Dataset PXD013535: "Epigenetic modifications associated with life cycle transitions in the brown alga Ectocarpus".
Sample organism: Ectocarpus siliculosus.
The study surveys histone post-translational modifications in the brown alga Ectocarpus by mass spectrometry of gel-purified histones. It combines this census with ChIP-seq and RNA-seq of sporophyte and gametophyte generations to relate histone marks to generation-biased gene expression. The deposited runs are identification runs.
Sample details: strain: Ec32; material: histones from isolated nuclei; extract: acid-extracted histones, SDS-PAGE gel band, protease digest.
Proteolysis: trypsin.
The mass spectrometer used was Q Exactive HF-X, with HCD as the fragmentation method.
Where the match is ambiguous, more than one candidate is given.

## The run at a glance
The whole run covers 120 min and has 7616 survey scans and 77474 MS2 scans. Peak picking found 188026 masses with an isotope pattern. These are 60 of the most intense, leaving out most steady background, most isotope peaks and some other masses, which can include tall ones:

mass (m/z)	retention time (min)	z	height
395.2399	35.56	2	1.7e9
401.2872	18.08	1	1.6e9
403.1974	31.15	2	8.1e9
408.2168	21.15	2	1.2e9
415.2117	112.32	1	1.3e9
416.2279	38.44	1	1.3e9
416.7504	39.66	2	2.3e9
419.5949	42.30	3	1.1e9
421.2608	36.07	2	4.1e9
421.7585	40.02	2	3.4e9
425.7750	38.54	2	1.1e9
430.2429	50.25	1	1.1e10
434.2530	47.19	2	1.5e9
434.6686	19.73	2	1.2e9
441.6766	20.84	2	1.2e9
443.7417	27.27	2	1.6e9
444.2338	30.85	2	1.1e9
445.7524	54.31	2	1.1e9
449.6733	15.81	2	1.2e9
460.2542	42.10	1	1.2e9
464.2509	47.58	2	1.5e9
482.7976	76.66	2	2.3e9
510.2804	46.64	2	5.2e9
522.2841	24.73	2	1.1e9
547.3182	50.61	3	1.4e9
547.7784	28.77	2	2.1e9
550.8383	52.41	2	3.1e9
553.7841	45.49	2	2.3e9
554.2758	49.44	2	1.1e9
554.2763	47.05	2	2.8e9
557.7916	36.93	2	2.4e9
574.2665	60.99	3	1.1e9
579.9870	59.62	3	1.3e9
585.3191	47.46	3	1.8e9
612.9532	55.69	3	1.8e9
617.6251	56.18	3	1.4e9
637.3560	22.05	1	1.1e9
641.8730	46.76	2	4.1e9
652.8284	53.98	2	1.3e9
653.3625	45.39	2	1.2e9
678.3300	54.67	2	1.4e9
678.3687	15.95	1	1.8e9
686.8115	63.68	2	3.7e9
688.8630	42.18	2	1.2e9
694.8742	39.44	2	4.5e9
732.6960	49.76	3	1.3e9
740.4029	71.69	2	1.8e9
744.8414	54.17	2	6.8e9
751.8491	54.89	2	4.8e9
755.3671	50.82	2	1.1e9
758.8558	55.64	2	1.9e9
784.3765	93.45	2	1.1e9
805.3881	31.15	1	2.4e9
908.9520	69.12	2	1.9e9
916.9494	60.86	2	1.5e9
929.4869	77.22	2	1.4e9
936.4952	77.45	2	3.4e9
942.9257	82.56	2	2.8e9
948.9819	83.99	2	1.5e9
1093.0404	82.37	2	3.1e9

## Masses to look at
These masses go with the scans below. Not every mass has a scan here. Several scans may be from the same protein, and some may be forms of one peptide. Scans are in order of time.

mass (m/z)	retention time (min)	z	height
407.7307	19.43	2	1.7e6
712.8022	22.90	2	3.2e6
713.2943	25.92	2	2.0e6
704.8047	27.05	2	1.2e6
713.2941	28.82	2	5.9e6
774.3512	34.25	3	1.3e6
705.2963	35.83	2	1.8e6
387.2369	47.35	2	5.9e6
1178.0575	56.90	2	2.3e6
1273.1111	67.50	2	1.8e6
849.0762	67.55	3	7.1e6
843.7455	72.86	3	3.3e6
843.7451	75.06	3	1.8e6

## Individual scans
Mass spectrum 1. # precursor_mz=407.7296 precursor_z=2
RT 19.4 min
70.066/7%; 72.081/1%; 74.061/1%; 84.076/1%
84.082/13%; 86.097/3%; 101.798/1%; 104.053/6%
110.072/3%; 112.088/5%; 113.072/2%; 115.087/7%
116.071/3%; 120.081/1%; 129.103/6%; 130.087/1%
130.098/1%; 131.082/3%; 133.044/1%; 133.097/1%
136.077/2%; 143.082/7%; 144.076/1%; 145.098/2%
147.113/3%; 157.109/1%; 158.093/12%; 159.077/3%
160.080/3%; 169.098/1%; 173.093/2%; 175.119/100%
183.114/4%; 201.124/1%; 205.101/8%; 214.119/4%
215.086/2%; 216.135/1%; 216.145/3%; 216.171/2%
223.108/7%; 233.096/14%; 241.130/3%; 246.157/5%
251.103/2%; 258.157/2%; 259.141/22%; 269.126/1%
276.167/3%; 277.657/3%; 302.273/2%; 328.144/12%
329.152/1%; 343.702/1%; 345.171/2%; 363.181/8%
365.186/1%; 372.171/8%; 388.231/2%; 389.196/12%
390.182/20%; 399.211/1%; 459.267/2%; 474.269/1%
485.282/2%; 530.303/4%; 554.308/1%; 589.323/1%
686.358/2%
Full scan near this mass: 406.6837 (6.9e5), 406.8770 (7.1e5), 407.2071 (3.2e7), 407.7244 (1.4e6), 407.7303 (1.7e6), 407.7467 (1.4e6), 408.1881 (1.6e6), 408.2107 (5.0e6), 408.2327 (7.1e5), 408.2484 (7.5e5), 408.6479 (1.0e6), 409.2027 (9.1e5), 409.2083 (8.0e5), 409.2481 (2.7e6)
Top hit: AAAAAAAAAR, probability 0.99
Labelled peaks: {"112.088": "imm. R-NH3", "115.087": "a2", "143.082": "b2", "157.109": "y1-H2O", "158.093": "y1-NH3", "175.119": "y1", "214.119": "b3", "246.157": "y2", "388.231": "y4", "459.267": "y5", "530.303": "y6"}

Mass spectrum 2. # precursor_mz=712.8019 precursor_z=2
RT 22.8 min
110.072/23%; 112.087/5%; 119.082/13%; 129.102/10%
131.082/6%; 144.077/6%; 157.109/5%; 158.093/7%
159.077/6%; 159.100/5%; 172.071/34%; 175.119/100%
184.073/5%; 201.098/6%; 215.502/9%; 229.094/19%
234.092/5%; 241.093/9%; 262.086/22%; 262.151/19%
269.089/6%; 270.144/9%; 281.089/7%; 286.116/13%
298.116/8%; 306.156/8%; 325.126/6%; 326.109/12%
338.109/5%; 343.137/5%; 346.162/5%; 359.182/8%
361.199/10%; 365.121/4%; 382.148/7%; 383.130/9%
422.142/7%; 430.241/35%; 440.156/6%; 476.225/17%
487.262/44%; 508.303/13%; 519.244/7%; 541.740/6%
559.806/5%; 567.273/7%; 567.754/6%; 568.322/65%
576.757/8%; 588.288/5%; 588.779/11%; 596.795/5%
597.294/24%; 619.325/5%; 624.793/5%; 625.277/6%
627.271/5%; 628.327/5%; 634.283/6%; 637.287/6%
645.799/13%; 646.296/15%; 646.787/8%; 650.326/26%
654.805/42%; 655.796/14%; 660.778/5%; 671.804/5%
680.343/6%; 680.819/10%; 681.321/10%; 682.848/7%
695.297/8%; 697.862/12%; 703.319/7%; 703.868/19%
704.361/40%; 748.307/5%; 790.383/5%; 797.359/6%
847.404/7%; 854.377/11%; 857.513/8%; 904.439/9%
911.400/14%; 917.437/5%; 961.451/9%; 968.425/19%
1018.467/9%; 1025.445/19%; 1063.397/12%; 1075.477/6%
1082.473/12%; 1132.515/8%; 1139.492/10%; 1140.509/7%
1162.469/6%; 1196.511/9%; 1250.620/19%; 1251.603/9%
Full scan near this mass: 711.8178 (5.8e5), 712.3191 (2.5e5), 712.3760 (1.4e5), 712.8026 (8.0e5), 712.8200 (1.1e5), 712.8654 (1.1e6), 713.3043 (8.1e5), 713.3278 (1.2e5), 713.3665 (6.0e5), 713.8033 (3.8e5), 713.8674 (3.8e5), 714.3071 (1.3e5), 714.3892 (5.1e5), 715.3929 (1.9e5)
Top hit: NGGGGGGGGGM(ox)YGPASR, probability 0.99
Labelled peaks: {"112.087": "imm. R-NH3", "144.077": "a2", "157.109": "y1-H2O", "158.093": "y1-NH3", "172.071": "b2", "175.119": "y1", "201.098": "a3", "229.094": "b3", "262.086": "GGM(ox) internal", "262.151": "y2", "269.089": "b4-NH3", "286.116": "b4", "325.126": "b5-H2O", "326.109": "b5-NH3", "343.137": "b5", "382.148": "b6-H2O", "383.130": "b6-NH3", "430.241": "y4", "440.156": "b7-NH3", "487.262": "y5", "541.740": "y12²⁺", "627.271": "y15²⁺", "650.326": "y6", "790.383": "y8-CH4SO", "797.359": "y7", "847.404": "y9-CH4SO", "854.377": "y8", "911.400": "y9", "961.451": "y11-CH4SO", "968.425": "y10", "1018.467": "y12-CH4SO", "1025.445": "y11", "1082.473": "y12", "1132.515": "y14-CH4SO", "1139.492": "y13", "1196.511": "y14"}

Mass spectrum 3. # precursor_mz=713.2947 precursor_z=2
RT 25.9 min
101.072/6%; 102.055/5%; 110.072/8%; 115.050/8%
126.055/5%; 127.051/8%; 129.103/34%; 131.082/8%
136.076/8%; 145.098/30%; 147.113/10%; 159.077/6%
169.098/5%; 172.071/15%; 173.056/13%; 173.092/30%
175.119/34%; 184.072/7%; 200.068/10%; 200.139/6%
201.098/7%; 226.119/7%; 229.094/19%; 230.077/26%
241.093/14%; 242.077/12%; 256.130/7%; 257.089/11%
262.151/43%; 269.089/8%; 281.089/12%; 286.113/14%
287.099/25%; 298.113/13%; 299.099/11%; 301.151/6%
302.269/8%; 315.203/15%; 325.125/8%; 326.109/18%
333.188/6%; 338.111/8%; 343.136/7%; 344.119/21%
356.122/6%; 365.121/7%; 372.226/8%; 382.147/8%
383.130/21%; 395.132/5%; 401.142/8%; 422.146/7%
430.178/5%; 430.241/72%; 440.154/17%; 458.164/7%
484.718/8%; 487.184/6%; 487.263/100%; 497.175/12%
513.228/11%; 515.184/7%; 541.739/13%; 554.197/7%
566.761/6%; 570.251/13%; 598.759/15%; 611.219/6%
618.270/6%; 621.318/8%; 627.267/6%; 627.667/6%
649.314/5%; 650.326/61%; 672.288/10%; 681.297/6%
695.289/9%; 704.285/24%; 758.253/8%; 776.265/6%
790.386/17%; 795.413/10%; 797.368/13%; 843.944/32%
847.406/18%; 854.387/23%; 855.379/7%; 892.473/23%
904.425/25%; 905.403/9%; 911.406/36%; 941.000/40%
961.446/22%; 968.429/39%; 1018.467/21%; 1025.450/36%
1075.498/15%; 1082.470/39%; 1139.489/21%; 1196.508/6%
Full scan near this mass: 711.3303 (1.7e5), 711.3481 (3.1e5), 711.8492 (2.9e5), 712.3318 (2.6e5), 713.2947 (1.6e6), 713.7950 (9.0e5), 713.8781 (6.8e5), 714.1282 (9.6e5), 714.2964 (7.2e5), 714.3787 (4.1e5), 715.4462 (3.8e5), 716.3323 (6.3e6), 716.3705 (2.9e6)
Against scan 2, the neutral mass is about 0.99 Da heavier. Recurring here: scan 2's y9, y10, y11, y12, y12²⁺, y13, y14 and y15²⁺. Shifted by that mass: scan 2's b2 to 173.056, b3 to 230.077, b4 to 287.099, b5 to 344.119.
Top hit: N(deam)GGGGGGGGGM(ox)YGPASR, probability 0.99
Labelled peaks: {"115.050": "GG internal", "131.082": "AS-CO internal", "136.076": "imm. Y", "159.077": "AS internal", "169.098": "PA internal", "172.071": "GGG internal", "173.056": "b2", "175.119": "y1", "226.119": "GPA internal", "229.094": "GGGG internal", "230.077": "b3", "256.130": "PAS internal", "262.151": "y2", "269.089": "b4-H2O", "287.099": "b4", "326.109": "b5-H2O", "333.188": "y3", "344.119": "b5", "383.130": "b6-H2O", "401.142": "b6", "430.241": "y4", "440.154": "b7-H2O", "458.164": "b7", "484.718": "y10²⁺", "487.263": "y5", "497.175": "b8-H2O", "513.228": "y11²⁺", "515.184": "b8", "541.739": "y12²⁺", "554.197": "b9-H2O", "566.761": "y14-CH4SO²⁺", "570.251": "y13²⁺", "598.759": "y14²⁺", "611.219": "b10-H2O", "618.270": "y15-H2O²⁺", "627.267": "y15²⁺", "650.326": "y6", "681.297": "precursor-CH4SO²⁺", "704.285": "precursor-H2O²⁺", "758.253": "b11-H2O", "776.265": "b11", "790.386": "y8-CH4SO", "797.368": "y7", "847.406": "y9-CH4SO", "854.387": "y8", "904.425": "y10-CH4SO", "911.406": "y9", "961.446": "y11-CH4SO", "968.429": "y10", "1018.467": "y12-CH4SO", "1025.450": "y11", "1075.498": "y13-CH4SO", "1082.470": "y12", "1139.489": "y13", "1196.508": "y14"}

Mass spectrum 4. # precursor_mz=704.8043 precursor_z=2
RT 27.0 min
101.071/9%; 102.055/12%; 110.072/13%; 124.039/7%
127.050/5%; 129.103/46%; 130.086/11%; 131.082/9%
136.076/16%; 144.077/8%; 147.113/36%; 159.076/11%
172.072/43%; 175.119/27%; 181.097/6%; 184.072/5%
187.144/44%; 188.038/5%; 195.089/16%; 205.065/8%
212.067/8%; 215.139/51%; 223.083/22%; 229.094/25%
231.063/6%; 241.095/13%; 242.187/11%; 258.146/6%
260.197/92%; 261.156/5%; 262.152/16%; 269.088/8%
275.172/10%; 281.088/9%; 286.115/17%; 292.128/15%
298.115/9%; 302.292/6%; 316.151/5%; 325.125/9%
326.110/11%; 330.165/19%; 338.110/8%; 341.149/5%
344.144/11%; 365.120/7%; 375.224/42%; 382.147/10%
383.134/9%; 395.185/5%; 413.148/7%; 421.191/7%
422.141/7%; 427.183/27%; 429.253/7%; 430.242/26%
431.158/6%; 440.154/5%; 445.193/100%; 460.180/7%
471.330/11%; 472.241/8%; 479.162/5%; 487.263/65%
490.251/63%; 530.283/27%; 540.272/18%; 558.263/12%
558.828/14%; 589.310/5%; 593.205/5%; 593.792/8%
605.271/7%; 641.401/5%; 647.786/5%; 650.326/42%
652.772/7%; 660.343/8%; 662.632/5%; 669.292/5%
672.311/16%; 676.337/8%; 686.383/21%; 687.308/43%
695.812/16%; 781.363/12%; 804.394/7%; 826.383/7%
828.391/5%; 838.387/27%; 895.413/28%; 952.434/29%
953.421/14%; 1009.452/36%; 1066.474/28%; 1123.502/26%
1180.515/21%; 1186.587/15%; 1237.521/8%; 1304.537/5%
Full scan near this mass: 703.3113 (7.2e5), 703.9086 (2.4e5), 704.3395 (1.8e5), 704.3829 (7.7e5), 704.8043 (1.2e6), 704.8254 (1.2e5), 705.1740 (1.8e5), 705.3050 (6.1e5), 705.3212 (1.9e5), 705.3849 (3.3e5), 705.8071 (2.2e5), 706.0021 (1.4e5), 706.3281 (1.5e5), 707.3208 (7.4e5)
Compared with scan 2, this peptide measures about 16.00 Da lighter. Recurring here: scan 2's b2, b3, b4, y1, y2, y4, y5 and y6. Moved by the same mass: scan 2's y7 to 781.363, y8 to 838.387, y9 to 895.413, y10 to 952.434, y11 to 1009.452.
Top hit: NGGGGGGGGGMYGPASR, probability 0.99
Labelled peaks: {"136.076": "imm. Y", "144.077": "a2", "172.072": "b2", "175.119": "y1", "212.067": "b3-NH3", "229.094": "b3", "262.152": "y2", "269.088": "b4-NH3", "286.115": "b4", "325.125": "b5-H2O", "326.110": "b5-NH3", "382.147": "b6-H2O", "383.134": "b6-NH3", "430.242": "y4", "440.154": "b7-NH3", "487.263": "y5", "647.786": "y16²⁺", "650.326": "y6", "781.363": "y7", "838.387": "y8", "895.413": "y9", "952.434": "y10", "1009.452": "y11", "1066.474": "y12", "1123.502": "y13", "1180.515": "y14"}

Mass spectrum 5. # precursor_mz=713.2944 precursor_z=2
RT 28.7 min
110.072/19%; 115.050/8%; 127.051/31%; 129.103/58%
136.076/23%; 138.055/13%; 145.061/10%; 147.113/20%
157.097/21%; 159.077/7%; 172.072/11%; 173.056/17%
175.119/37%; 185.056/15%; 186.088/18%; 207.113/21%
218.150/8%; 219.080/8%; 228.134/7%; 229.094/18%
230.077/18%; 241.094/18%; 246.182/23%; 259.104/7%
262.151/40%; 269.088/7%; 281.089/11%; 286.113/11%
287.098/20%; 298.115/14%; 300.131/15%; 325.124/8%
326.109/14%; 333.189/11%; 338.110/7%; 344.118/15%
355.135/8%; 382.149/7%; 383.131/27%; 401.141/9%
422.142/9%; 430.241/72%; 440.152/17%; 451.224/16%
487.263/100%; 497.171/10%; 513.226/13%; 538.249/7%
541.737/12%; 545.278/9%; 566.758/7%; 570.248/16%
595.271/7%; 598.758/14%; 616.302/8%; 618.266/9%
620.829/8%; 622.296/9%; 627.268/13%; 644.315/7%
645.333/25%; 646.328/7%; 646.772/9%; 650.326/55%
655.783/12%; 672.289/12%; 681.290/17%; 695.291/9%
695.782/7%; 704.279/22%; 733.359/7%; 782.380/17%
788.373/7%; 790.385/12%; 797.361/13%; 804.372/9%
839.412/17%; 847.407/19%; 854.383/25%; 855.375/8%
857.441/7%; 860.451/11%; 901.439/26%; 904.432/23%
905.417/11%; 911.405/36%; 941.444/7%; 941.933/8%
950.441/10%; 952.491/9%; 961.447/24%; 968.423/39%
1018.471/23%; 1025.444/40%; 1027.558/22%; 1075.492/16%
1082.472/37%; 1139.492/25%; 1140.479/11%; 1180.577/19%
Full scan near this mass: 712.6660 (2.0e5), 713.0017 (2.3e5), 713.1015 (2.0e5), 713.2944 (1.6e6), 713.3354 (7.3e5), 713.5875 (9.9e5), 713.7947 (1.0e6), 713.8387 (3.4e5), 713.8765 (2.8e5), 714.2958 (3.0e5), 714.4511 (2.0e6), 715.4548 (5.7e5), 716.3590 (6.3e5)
The same precursor as scan 3, but 3 min later. Recurring here: that scan's y11, y11²⁺, y12, y12²⁺, y13, y13²⁺, y14²⁺ and y15²⁺.
Top hit: N(deam)GGGGGGGGGM(ox)YGPASR, probability 0.98
Labelled peaks: {"115.050": "GG internal", "136.076": "imm. Y", "145.061": "a2", "159.077": "AS internal", "172.072": "GGG internal", "173.056": "b2", "175.119": "y1", "229.094": "GGGG internal", "230.077": "b3", "259.104": "a4", "262.151": "y2", "269.088": "b4-H2O", "287.098": "b4", "326.109": "b5-H2O", "333.189": "y3", "344.118": "b5", "383.131": "b6-H2O", "401.141": "b6", "430.241": "y4", "440.152": "b7-H2O", "487.263": "y5", "497.171": "b8-H2O", "513.226": "y11²⁺", "538.249": "y13-CH4SO²⁺", "541.737": "y12²⁺", "566.758": "y14-CH4SO²⁺", "570.248": "y13²⁺", "595.271": "y15-CH4SO²⁺", "598.758": "y14²⁺", "618.266": "y15-H2O²⁺", "627.268": "y15²⁺", "646.772": "y16-H2O²⁺", "650.326": "y6", "655.783": "y16²⁺", "733.359": "y7-CH4SO", "790.385": "y8-CH4SO", "797.361": "y7", "847.407": "y9-CH4SO", "854.383": "y8", "904.432": "y10-CH4SO", "911.405": "y9", "961.447": "y11-CH4SO", "968.423": "y10", "1018.471": "y12-CH4SO", "1025.444": "y11", "1075.492": "y13-CH4SO", "1082.472": "y12", "1139.492": "y13"}

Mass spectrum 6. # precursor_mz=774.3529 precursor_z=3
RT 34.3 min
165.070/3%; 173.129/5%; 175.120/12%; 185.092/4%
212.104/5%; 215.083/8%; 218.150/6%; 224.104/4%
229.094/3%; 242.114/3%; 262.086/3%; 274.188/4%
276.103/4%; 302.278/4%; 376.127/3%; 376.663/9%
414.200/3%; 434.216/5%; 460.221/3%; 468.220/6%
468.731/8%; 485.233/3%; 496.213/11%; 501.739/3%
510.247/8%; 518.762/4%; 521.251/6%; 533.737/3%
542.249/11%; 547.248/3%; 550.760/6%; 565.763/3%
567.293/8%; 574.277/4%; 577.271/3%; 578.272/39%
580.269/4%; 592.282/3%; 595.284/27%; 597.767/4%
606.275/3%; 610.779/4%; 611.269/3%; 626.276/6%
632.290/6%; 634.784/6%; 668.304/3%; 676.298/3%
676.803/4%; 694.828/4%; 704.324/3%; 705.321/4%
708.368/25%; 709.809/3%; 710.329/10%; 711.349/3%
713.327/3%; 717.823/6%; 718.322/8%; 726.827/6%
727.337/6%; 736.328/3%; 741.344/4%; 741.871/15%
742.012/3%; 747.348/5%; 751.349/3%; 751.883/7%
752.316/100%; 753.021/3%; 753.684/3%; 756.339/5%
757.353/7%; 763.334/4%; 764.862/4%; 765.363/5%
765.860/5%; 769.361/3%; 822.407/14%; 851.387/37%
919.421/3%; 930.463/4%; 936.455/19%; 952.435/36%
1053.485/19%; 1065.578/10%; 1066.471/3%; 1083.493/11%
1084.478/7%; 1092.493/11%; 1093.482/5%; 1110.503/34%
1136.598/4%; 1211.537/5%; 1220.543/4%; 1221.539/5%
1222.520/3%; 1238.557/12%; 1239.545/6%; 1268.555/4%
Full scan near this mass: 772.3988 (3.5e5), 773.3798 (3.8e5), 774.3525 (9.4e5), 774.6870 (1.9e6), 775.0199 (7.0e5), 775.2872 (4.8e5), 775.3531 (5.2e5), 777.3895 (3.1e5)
Top hit: ASAEHVINNM(ox)QGTTVC(pam)GSC(cam)VR, probability 0.90
Labelled peaks: {"175.120": "y1", "212.104": "b3-H2O", "229.094": "NN internal", "262.086": "NM(ox) internal", "274.188": "y2", "276.103": "M(ox)Q internal", "376.127": "NNM(ox) internal", "376.663": "y6²⁺", "434.216": "y3", "460.221": "b9-NH3²⁺", "468.220": "a5", "468.731": "b9²⁺", "496.213": "b5", "521.251": "y4", "533.737": "b10-NH3²⁺", "542.249": "b10²⁺", "547.248": "y10-NH3²⁺", "567.293": "a6", "577.271": "b6-H2O", "578.272": "y5", "595.284": "b6", "597.767": "b11-NH3²⁺", "606.275": "b11²⁺", "610.779": "y11-H2O²⁺", "611.269": "y11-NH3²⁺", "626.276": "b12-NH3²⁺", "634.784": "b12²⁺", "676.298": "b13-H2O²⁺", "676.803": "b13-NH3²⁺", "708.368": "b7", "726.827": "b14-H2O²⁺", "752.316": "y6", "753.021": "precursor-CH4SO³⁺", "822.407": "b8", "851.387": "y7", "919.421": "b9-NH3", "936.455": "b9", "952.435": "y8", "1053.485": "y9", "1066.471": "b10-NH3", "1083.493": "b10", "1092.493": "y10-H2O", "1093.482": "y10-NH3", "1110.503": "y10", "1211.537": "b11", "1220.543": "y11-H2O", "1221.539": "y11-NH3", "1238.557": "y11", "1268.555": "b12"}

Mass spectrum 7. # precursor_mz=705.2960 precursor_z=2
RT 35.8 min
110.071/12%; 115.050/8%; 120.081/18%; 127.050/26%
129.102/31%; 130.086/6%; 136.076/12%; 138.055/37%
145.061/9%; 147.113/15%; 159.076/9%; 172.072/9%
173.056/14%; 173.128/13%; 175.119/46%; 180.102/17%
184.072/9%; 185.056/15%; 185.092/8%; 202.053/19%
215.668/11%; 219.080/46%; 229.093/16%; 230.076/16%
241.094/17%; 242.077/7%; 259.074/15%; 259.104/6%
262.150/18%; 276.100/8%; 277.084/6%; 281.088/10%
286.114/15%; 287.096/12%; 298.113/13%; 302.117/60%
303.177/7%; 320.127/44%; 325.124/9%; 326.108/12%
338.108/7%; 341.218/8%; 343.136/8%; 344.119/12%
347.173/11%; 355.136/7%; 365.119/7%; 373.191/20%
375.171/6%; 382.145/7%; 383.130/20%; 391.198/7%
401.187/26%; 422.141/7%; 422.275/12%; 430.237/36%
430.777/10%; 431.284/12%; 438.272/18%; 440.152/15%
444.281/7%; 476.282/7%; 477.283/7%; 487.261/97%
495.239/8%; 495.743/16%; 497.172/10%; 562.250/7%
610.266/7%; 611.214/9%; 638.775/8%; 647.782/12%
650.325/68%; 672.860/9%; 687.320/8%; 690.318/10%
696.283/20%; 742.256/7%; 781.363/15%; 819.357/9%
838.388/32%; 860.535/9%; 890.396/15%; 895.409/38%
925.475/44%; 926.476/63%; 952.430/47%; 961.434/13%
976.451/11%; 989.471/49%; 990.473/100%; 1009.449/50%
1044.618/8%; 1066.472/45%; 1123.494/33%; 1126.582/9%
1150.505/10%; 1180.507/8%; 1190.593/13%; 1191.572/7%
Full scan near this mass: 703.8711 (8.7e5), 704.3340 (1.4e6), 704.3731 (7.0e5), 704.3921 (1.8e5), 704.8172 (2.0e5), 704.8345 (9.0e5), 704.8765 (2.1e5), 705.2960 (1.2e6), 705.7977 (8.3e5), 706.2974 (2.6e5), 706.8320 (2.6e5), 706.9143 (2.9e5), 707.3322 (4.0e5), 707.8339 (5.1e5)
Relative to scan 4, this peptide measures about 0.98 Da heavier. The peaks in common include scan 4's y8, y9, y10, y11, y12, y13, y14 and y16²⁺. Moved by the same mass: scan 4's b2 to 173.056, b3 to 230.076, b4 to 287.096.
Top hit: N(deam)GGGGGGGGGMYGPASR, probability 0.98
Labelled peaks: {"136.076": "imm. Y", "145.061": "a2", "172.072": "GGG internal", "173.056": "b2", "175.119": "y1", "229.093": "GGGG internal", "230.076": "b3", "259.104": "a4", "262.150": "y2", "287.096": "b4", "326.108": "b5-H2O", "344.119": "b5", "383.130": "b6-H2O", "430.237": "y4", "440.152": "b7-H2O", "487.261": "y5", "497.172": "b8-H2O", "562.250": "y13²⁺", "610.266": "y15-H2O²⁺", "611.214": "b10-H2O", "638.775": "y16-H2O²⁺", "647.782": "y16²⁺", "650.325": "y6", "696.283": "precursor-H2O²⁺", "742.256": "b11-H2O", "781.363": "y7", "838.388": "y8", "895.409": "y9", "952.430": "y10", "1009.449": "y11", "1066.472": "y12", "1123.494": "y13", "1180.507": "y14"}

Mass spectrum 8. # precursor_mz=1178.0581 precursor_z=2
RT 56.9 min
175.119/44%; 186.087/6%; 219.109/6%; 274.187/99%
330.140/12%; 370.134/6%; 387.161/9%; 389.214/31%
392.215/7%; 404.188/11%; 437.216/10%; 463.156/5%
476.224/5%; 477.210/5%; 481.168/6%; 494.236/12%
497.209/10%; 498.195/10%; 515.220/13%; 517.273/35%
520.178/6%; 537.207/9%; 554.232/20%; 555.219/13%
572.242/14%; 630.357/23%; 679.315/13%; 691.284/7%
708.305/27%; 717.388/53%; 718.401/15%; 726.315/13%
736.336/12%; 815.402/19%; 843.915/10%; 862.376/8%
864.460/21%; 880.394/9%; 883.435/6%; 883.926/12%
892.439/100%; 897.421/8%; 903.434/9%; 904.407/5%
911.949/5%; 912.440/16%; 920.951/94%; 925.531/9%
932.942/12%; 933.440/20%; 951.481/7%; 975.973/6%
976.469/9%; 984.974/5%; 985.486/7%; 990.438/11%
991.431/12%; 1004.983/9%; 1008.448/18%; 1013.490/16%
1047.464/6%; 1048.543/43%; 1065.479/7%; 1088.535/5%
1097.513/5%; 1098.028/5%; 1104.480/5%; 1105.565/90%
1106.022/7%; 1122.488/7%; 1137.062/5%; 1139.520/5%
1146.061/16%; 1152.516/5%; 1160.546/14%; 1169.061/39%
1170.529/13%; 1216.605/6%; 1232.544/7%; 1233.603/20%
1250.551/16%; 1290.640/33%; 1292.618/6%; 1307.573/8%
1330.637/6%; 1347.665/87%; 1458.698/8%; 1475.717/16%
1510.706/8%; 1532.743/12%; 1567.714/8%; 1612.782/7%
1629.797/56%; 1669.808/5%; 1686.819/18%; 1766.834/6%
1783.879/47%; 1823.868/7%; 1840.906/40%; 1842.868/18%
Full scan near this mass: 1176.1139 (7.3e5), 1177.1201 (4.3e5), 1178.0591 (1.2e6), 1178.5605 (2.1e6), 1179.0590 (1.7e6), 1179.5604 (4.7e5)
Top hit: SGGQGQGPGPGQGGQGPSFSLQDVR, probability 0.99
Labelled peaks: {"175.119": "y1", "186.087": "GQ internal", "274.187": "y2", "330.140": "b4", "370.134": "b5-NH3", "387.161": "b5", "389.214": "y3", "437.216": "PGPGQ internal", "494.236": "PGPGQG internal", "497.209": "b6-H2O", "498.195": "b6-NH3", "515.220": "b6", "517.273": "y4", "554.232": "b7-H2O", "555.219": "b7-NH3", "572.242": "b7", "630.357": "y5", "708.305": "b9-H2O", "717.388": "y6", "726.315": "b9", "815.402": "y16²⁺", "843.915": "y17²⁺", "862.376": "b11-H2O", "864.460": "y7", "880.394": "b11", "883.435": "y18-H2O²⁺", "883.926": "y18-NH3²⁺", "892.439": "y18²⁺", "911.949": "y19-H2O²⁺", "912.440": "y19-NH3²⁺", "920.951": "y19²⁺", "951.481": "y8", "975.973": "y20-H2O²⁺", "976.469": "y20-NH3²⁺", "984.974": "y20²⁺", "990.438": "b12-H2O", "991.431": "b12-NH3", "1004.983": "y21-NH3²⁺", "1008.448": "b12", "1013.490": "y21²⁺", "1047.464": "b13-H2O", "1048.543": "y9", "1065.479": "b13", "1088.535": "y10-NH3", "1097.513": "y23-NH3²⁺", "1104.480": "b14-H2O", "1105.565": "y10", "1106.022": "y23²⁺", "1122.488": "b14", "1169.061": "precursor-H2O²⁺", "1216.605": "y11-NH3", "1232.544": "b15-H2O", "1250.551": "b15", "1290.640": "y12", "1307.573": "b16", "1330.637": "y13-NH3", "1347.665": "y13", "1458.698": "y14-NH3", "1475.717": "y14", "1532.743": "y15", "1612.782": "y16-NH3", "1629.797": "y16", "1686.819": "y17", "1766.834": "y18-NH3", "1783.879": "y18", "1823.868": "y19-NH3", "1840.906": "y19"}

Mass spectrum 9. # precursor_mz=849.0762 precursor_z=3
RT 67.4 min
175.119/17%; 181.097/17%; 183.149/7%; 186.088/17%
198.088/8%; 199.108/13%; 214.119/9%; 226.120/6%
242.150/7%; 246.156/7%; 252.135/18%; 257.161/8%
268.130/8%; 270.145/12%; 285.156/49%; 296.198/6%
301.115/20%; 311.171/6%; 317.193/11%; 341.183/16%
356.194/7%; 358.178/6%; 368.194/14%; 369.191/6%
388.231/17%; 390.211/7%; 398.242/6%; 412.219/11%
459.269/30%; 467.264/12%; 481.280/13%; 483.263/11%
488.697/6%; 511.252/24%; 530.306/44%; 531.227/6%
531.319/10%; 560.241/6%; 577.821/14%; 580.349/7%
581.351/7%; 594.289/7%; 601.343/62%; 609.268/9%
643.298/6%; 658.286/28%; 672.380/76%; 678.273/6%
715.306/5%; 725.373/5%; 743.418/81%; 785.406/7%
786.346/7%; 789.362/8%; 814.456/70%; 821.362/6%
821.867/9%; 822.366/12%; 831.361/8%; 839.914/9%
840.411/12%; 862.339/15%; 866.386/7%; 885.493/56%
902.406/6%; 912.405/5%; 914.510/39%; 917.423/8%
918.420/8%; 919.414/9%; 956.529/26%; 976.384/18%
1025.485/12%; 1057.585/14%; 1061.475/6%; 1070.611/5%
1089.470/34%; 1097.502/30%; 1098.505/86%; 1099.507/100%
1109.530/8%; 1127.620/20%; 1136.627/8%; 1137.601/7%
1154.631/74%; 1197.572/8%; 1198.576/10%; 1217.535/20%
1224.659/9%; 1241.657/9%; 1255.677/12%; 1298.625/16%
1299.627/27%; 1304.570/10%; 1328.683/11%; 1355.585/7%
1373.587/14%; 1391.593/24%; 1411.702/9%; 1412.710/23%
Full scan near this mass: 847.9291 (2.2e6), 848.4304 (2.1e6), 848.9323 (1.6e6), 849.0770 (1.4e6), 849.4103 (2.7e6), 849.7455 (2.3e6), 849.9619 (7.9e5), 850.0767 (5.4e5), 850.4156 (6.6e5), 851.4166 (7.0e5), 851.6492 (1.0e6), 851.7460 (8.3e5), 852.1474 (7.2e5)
Compared with scan 1, the neutral mass is about 1730.76 Da heavier. Shared peaks include that scan's y1, y2, y4, y5 and y6.
Top hit: AGGDPIM(ox)GM(ox)GGIQSSPTAAAAAAAAAAAR, probability 0.99
Labelled peaks: {"175.119": "y1", "181.097": "PT-H2O internal", "186.088": "b3", "199.108": "PT internal", "214.119": "AAA internal", "242.150": "IQ internal", "246.156": "y2", "252.135": "PTA-H2O internal", "270.145": "PTA internal", "301.115": "b4", "317.193": "y3", "341.183": "PTAA internal", "356.194": "GGIQ internal", "358.178": "PIM(ox) internal", "388.231": "y4", "412.219": "PTAAA internal", "459.269": "y5", "511.252": "b6", "530.306": "y6", "577.821": "y14²⁺", "594.289": "b7-CH4SO", "601.343": "y7", "658.286": "b7", "672.380": "y8", "715.306": "b8", "743.418": "y9", "814.456": "y10", "862.339": "b9", "885.493": "y11", "956.529": "y12", "976.384": "b11", "1057.585": "y13", "1061.475": "a12", "1089.470": "b12", "1136.627": "y14-H2O", "1137.601": "y14-NH3", "1154.631": "y14", "1217.535": "b13", "1241.657": "y15", "1304.570": "b14", "1328.683": "y16", "1373.587": "b15-H2O", "1391.593": "b15"}
Likely also present: NAVITVPAYFNDSQR/2 at m/z 847.93, with b3 285.156, y3 390.211, b4 398.242, y9 1097.502

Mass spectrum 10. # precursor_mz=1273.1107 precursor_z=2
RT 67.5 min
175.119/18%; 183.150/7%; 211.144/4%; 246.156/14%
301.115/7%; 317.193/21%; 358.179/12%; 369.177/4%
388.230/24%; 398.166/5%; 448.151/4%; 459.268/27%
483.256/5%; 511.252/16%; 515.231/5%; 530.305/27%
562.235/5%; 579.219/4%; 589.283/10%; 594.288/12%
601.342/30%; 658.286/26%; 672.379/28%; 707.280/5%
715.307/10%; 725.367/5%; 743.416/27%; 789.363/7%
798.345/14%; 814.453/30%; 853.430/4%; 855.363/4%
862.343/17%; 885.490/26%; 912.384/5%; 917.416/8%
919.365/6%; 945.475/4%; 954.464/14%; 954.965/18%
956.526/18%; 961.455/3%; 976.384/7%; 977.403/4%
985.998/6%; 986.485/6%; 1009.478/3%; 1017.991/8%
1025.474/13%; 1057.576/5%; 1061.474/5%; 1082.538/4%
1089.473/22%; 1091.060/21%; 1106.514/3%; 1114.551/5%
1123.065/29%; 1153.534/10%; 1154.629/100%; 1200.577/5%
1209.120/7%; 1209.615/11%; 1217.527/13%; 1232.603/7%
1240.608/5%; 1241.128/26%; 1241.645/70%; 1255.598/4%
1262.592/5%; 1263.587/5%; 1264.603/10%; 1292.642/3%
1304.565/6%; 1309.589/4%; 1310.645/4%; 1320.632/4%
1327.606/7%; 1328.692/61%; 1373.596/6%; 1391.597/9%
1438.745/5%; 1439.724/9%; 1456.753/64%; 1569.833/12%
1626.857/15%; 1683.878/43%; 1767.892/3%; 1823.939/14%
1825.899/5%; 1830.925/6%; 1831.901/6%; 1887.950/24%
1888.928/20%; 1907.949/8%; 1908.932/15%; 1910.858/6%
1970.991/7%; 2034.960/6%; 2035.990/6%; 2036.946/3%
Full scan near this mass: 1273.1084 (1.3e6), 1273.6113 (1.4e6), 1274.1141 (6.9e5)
The same neutral mass as scan 9, at another charge and at about the same time. Recurring here: that scan's y8, y9, y10, y11, y12, y13, y14 and y16.
Top hit: AGGDPIM(ox)GM(ox)GGIQSSPTAAAAAAAAAAAR, probability 0.99
Labelled peaks: {"175.119": "y1", "183.150": "PI-CO internal", "211.144": "PI internal", "246.156": "y2", "301.115": "b4", "317.193": "y3", "358.179": "PIM(ox) internal", "388.230": "y4", "398.166": "b5", "459.268": "y5", "483.256": "a6", "511.252": "b6", "530.305": "y6", "562.235": "PIM(ox)GM(ox) internal", "594.288": "b7-CH4SO", "601.342": "y7", "658.286": "b7", "672.379": "y8", "715.307": "b8", "743.416": "y9", "798.345": "b9-CH4SO", "814.453": "y10", "855.363": "b10-CH4SO", "862.343": "b9", "885.490": "y11", "912.384": "b11-CH4SO", "919.365": "b10", "956.526": "y12", "976.384": "b11", "1009.478": "y23-NH3²⁺", "1017.991": "y23²⁺", "1025.474": "b12-CH4SO", "1057.576": "y13", "1061.474": "a12", "1089.473": "b12", "1091.060": "y25-CH4SO²⁺", "1114.551": "y25-NH3²⁺", "1123.065": "y25²⁺", "1153.534": "b13-CH4SO", "1154.629": "y14", "1200.577": "y27-NH3²⁺", "1217.527": "b13", "1264.603": "precursor-NH3²⁺", "1304.565": "b14", "1328.692": "y16", "1391.597": "b15", "1438.745": "y17-H2O", "1439.724": "y17-NH3", "1456.753": "y17", "1569.833": "y18", "1626.857": "y19", "1683.878": "y20", "1823.939": "y22-CH4SO", "1830.925": "y21", "1887.950": "y22", "2034.960": "y23"}

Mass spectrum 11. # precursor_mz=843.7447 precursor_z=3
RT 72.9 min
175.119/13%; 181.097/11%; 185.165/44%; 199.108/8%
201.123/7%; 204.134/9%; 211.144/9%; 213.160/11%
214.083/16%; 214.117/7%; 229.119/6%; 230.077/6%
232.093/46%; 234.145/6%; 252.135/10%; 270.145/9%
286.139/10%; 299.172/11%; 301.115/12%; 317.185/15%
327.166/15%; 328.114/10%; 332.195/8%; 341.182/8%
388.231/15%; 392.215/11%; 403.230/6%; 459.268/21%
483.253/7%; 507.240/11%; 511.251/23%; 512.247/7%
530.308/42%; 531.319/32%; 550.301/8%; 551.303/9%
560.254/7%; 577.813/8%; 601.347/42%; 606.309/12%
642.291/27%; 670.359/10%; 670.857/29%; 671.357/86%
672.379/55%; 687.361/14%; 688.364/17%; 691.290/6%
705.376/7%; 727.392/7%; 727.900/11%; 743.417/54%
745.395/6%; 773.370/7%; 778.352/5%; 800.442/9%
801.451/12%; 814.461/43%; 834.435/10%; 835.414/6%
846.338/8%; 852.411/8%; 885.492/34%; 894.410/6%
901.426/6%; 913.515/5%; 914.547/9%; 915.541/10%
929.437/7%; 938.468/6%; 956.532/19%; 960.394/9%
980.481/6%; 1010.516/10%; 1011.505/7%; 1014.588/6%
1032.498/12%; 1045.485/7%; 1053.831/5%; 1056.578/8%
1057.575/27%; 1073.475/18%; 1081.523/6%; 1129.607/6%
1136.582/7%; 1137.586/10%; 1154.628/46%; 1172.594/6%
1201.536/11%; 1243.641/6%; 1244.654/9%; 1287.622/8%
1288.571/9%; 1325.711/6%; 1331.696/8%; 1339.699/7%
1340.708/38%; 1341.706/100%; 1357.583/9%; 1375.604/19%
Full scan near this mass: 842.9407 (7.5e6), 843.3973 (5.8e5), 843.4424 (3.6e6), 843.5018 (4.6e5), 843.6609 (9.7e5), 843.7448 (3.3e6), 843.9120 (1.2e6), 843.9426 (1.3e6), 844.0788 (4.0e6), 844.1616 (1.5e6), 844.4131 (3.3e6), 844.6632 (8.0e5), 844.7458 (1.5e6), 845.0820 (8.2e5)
Compared with scan 9, this peptide measures about 15.99 Da lighter. Shared peaks include that scan's y8, y9, y10, y11, y12, y13, y14 and y14²⁺. Moved by the same mass: that scan's b7 to 642.291, b11 to 960.394, b12 to 1073.475, b13 to 1201.536, b14 to 1288.571.
Top hit: AGGDPIMGM(ox)GGIQSSPTAAAAAAAAAAAR, probability 0.95
Labelled peaks: {"175.119": "y1", "214.117": "AAA internal", "230.077": "GGD internal", "252.135": "PTA-H2O internal", "270.145": "PTA internal", "286.139": "SPT internal", "299.172": "GIQ internal", "301.115": "b4", "341.182": "PTAA internal", "388.231": "y4", "459.268": "y5", "511.251": "b6", "530.308": "y6", "577.813": "y14²⁺", "601.347": "y7", "642.291": "b7", "672.379": "y8", "743.417": "y9", "814.461": "y10", "885.492": "y11", "956.532": "y12", "960.394": "b11", "1045.485": "a12", "1057.575": "y13", "1073.475": "b12", "1154.628": "y14", "1201.536": "b13", "1288.571": "b14", "1357.583": "b15-H2O", "1375.604": "b15"}
Likely also present: SGSLPDDVLLHFAGAGK/2 at m/z 842.44, with y2 204.134, b3 232.093, y4 332.195, y5 403.230, y6 550.301, y7 687.361, y8 800.442, y13 1339.699

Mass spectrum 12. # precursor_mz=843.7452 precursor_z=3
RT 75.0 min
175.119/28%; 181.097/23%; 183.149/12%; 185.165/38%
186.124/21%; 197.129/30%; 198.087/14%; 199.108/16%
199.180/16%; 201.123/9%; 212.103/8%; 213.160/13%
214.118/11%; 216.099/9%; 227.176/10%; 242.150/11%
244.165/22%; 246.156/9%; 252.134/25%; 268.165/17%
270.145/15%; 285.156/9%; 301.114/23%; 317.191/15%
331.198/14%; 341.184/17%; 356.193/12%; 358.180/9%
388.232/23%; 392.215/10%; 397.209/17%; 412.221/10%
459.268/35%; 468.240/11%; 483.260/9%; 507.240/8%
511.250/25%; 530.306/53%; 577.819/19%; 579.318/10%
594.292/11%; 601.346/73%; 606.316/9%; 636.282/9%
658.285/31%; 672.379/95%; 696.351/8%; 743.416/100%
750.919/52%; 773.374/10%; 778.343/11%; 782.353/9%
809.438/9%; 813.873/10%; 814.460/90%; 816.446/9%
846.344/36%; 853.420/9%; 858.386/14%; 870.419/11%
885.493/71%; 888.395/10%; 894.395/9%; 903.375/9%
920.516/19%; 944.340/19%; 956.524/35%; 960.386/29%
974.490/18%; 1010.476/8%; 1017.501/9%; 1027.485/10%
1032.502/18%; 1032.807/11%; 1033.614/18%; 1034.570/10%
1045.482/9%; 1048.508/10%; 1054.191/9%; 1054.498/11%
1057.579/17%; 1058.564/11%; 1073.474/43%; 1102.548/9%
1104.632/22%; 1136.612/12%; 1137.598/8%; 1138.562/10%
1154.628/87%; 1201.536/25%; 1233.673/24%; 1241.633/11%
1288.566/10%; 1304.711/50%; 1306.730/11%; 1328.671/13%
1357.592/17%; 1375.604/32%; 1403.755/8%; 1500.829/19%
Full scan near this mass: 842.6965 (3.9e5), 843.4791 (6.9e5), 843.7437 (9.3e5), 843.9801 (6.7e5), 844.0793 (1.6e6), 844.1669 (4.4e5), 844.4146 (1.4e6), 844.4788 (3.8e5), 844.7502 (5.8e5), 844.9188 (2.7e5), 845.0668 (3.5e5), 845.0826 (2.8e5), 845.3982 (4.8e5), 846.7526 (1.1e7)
The same precursor as scan 11, but 2 min later. A modification may sit on another residue here, which would move the fragments between the two sites. Recurring here: scan 11's y8, y9, y10, y11, y12, y13, y14 and y14²⁺.
Top hit: AGGDPIM(ox)GMGGIQSSPTAAAAAAAAAAAR, probability 0.85; else AGGDPIMGM(ox)GGIQSSPTAAAAAAAAAAAR, probability 0.10
Positional isomers that this scan does not fully resolve.
Labelled peaks for the first candidate: {"175.119": "y1", "181.097": "PT-H2O internal", "198.087": "QS-H2O internal", "199.108": "PT internal", "214.118": "AAA internal", "216.099": "QS internal", "242.150": "IQ internal", "246.156": "y2", "252.134": "PTA-H2O internal", "270.145": "PTA internal", "285.156": "AAAA internal", "301.114": "b4", "317.191": "y3", "341.184": "PTAA internal", "356.193": "GGIQ internal", "358.180": "PIM(ox) internal", "388.232": "y4", "412.221": "PTAAA internal", "459.268": "y5", "483.260": "a6", "511.250": "b6", "530.306": "y6", "577.819": "y14²⁺", "594.292": "b7-CH4SO", "601.346": "y7", "658.285": "b7", "672.379": "y8", "743.416": "y9", "782.353": "b9-CH4SO", "814.460": "y10", "846.344": "b9", "885.493": "y11", "903.375": "b10", "956.524": "y12", "960.386": "b11", "1045.482": "a12", "1057.579": "y13", "1073.474": "b12", "1136.612": "y14-H2O", "1137.598": "y14-NH3", "1154.628": "y14", "1201.536": "b13", "1288.566": "b14", "1328.671": "y16", "1357.592": "b15-H2O", "1375.604": "b15"}
Likely also present: GKPVAEAIDLLTFSPK/2 at m/z 843.48, with b2 186.124, y2 244.165, y3 331.198, y5 579.318, y8 920.516, y10 1104.632, y11 1233.673, y12 1304.711, y14 1500.829

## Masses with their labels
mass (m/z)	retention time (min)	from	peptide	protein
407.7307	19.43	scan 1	AAAAAAAAAR	RRM domain-containing protein (D7FKJ7)
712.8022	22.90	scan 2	NGGGGGGGGGM(ox)YGPASR	RRM domain-containing protein (D7FKJ7)
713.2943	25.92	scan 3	N(deam)GGGGGGGGGM(ox)YGPASR	RRM domain-containing protein (D7FKJ7)
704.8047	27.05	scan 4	NGGGGGGGGGMYGPASR	RRM domain-containing protein (D7FKJ7)
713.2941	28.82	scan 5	N(deam)GGGGGGGGGM(ox)YGPASR	RRM domain-containing protein (D7FKJ7)
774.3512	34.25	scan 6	ASAEHVINNM(ox)QGTTVC(pam)GSC(cam)VR	RRM domain-containing protein (D7FKJ7)
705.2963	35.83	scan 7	N(deam)GGGGGGGGGMYGPASR	RRM domain-containing protein (D7FKJ7)
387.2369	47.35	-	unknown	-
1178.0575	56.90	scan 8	SGGQGQGPGPGQGGQGPSFSLQDVR	RRM domain-containing protein (D7FKJ7)
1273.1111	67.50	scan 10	AGGDPIM(ox)GM(ox)GGIQSSPTAAAAAAAAAAAR	RRM domain-containing protein (D7FKJ7)
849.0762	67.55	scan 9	AGGDPIM(ox)GM(ox)GGIQSSPTAAAAAAAAAAAR	RRM domain-containing protein (D7FKJ7)
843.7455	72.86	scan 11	AGGDPIMGM(ox)GGIQSSPTAAAAAAAAAAAR	RRM domain-containing protein (D7FKJ7)
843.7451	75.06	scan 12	AGGDPIM(ox)GMGGIQSSPTAAAAAAAAAAAR (site uncertain)	RRM domain-containing protein (D7FKJ7)

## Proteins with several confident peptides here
- Scans 1, 2, 3, 4, 5, 6, 7, 8, 9, 10, 11 and 12: 5 peptides of RRM domain-containing protein (Esi_0144_0071, D7FKJ7). These scans cover residues 250-270, 288-316 and 383-424 of its 434 residues.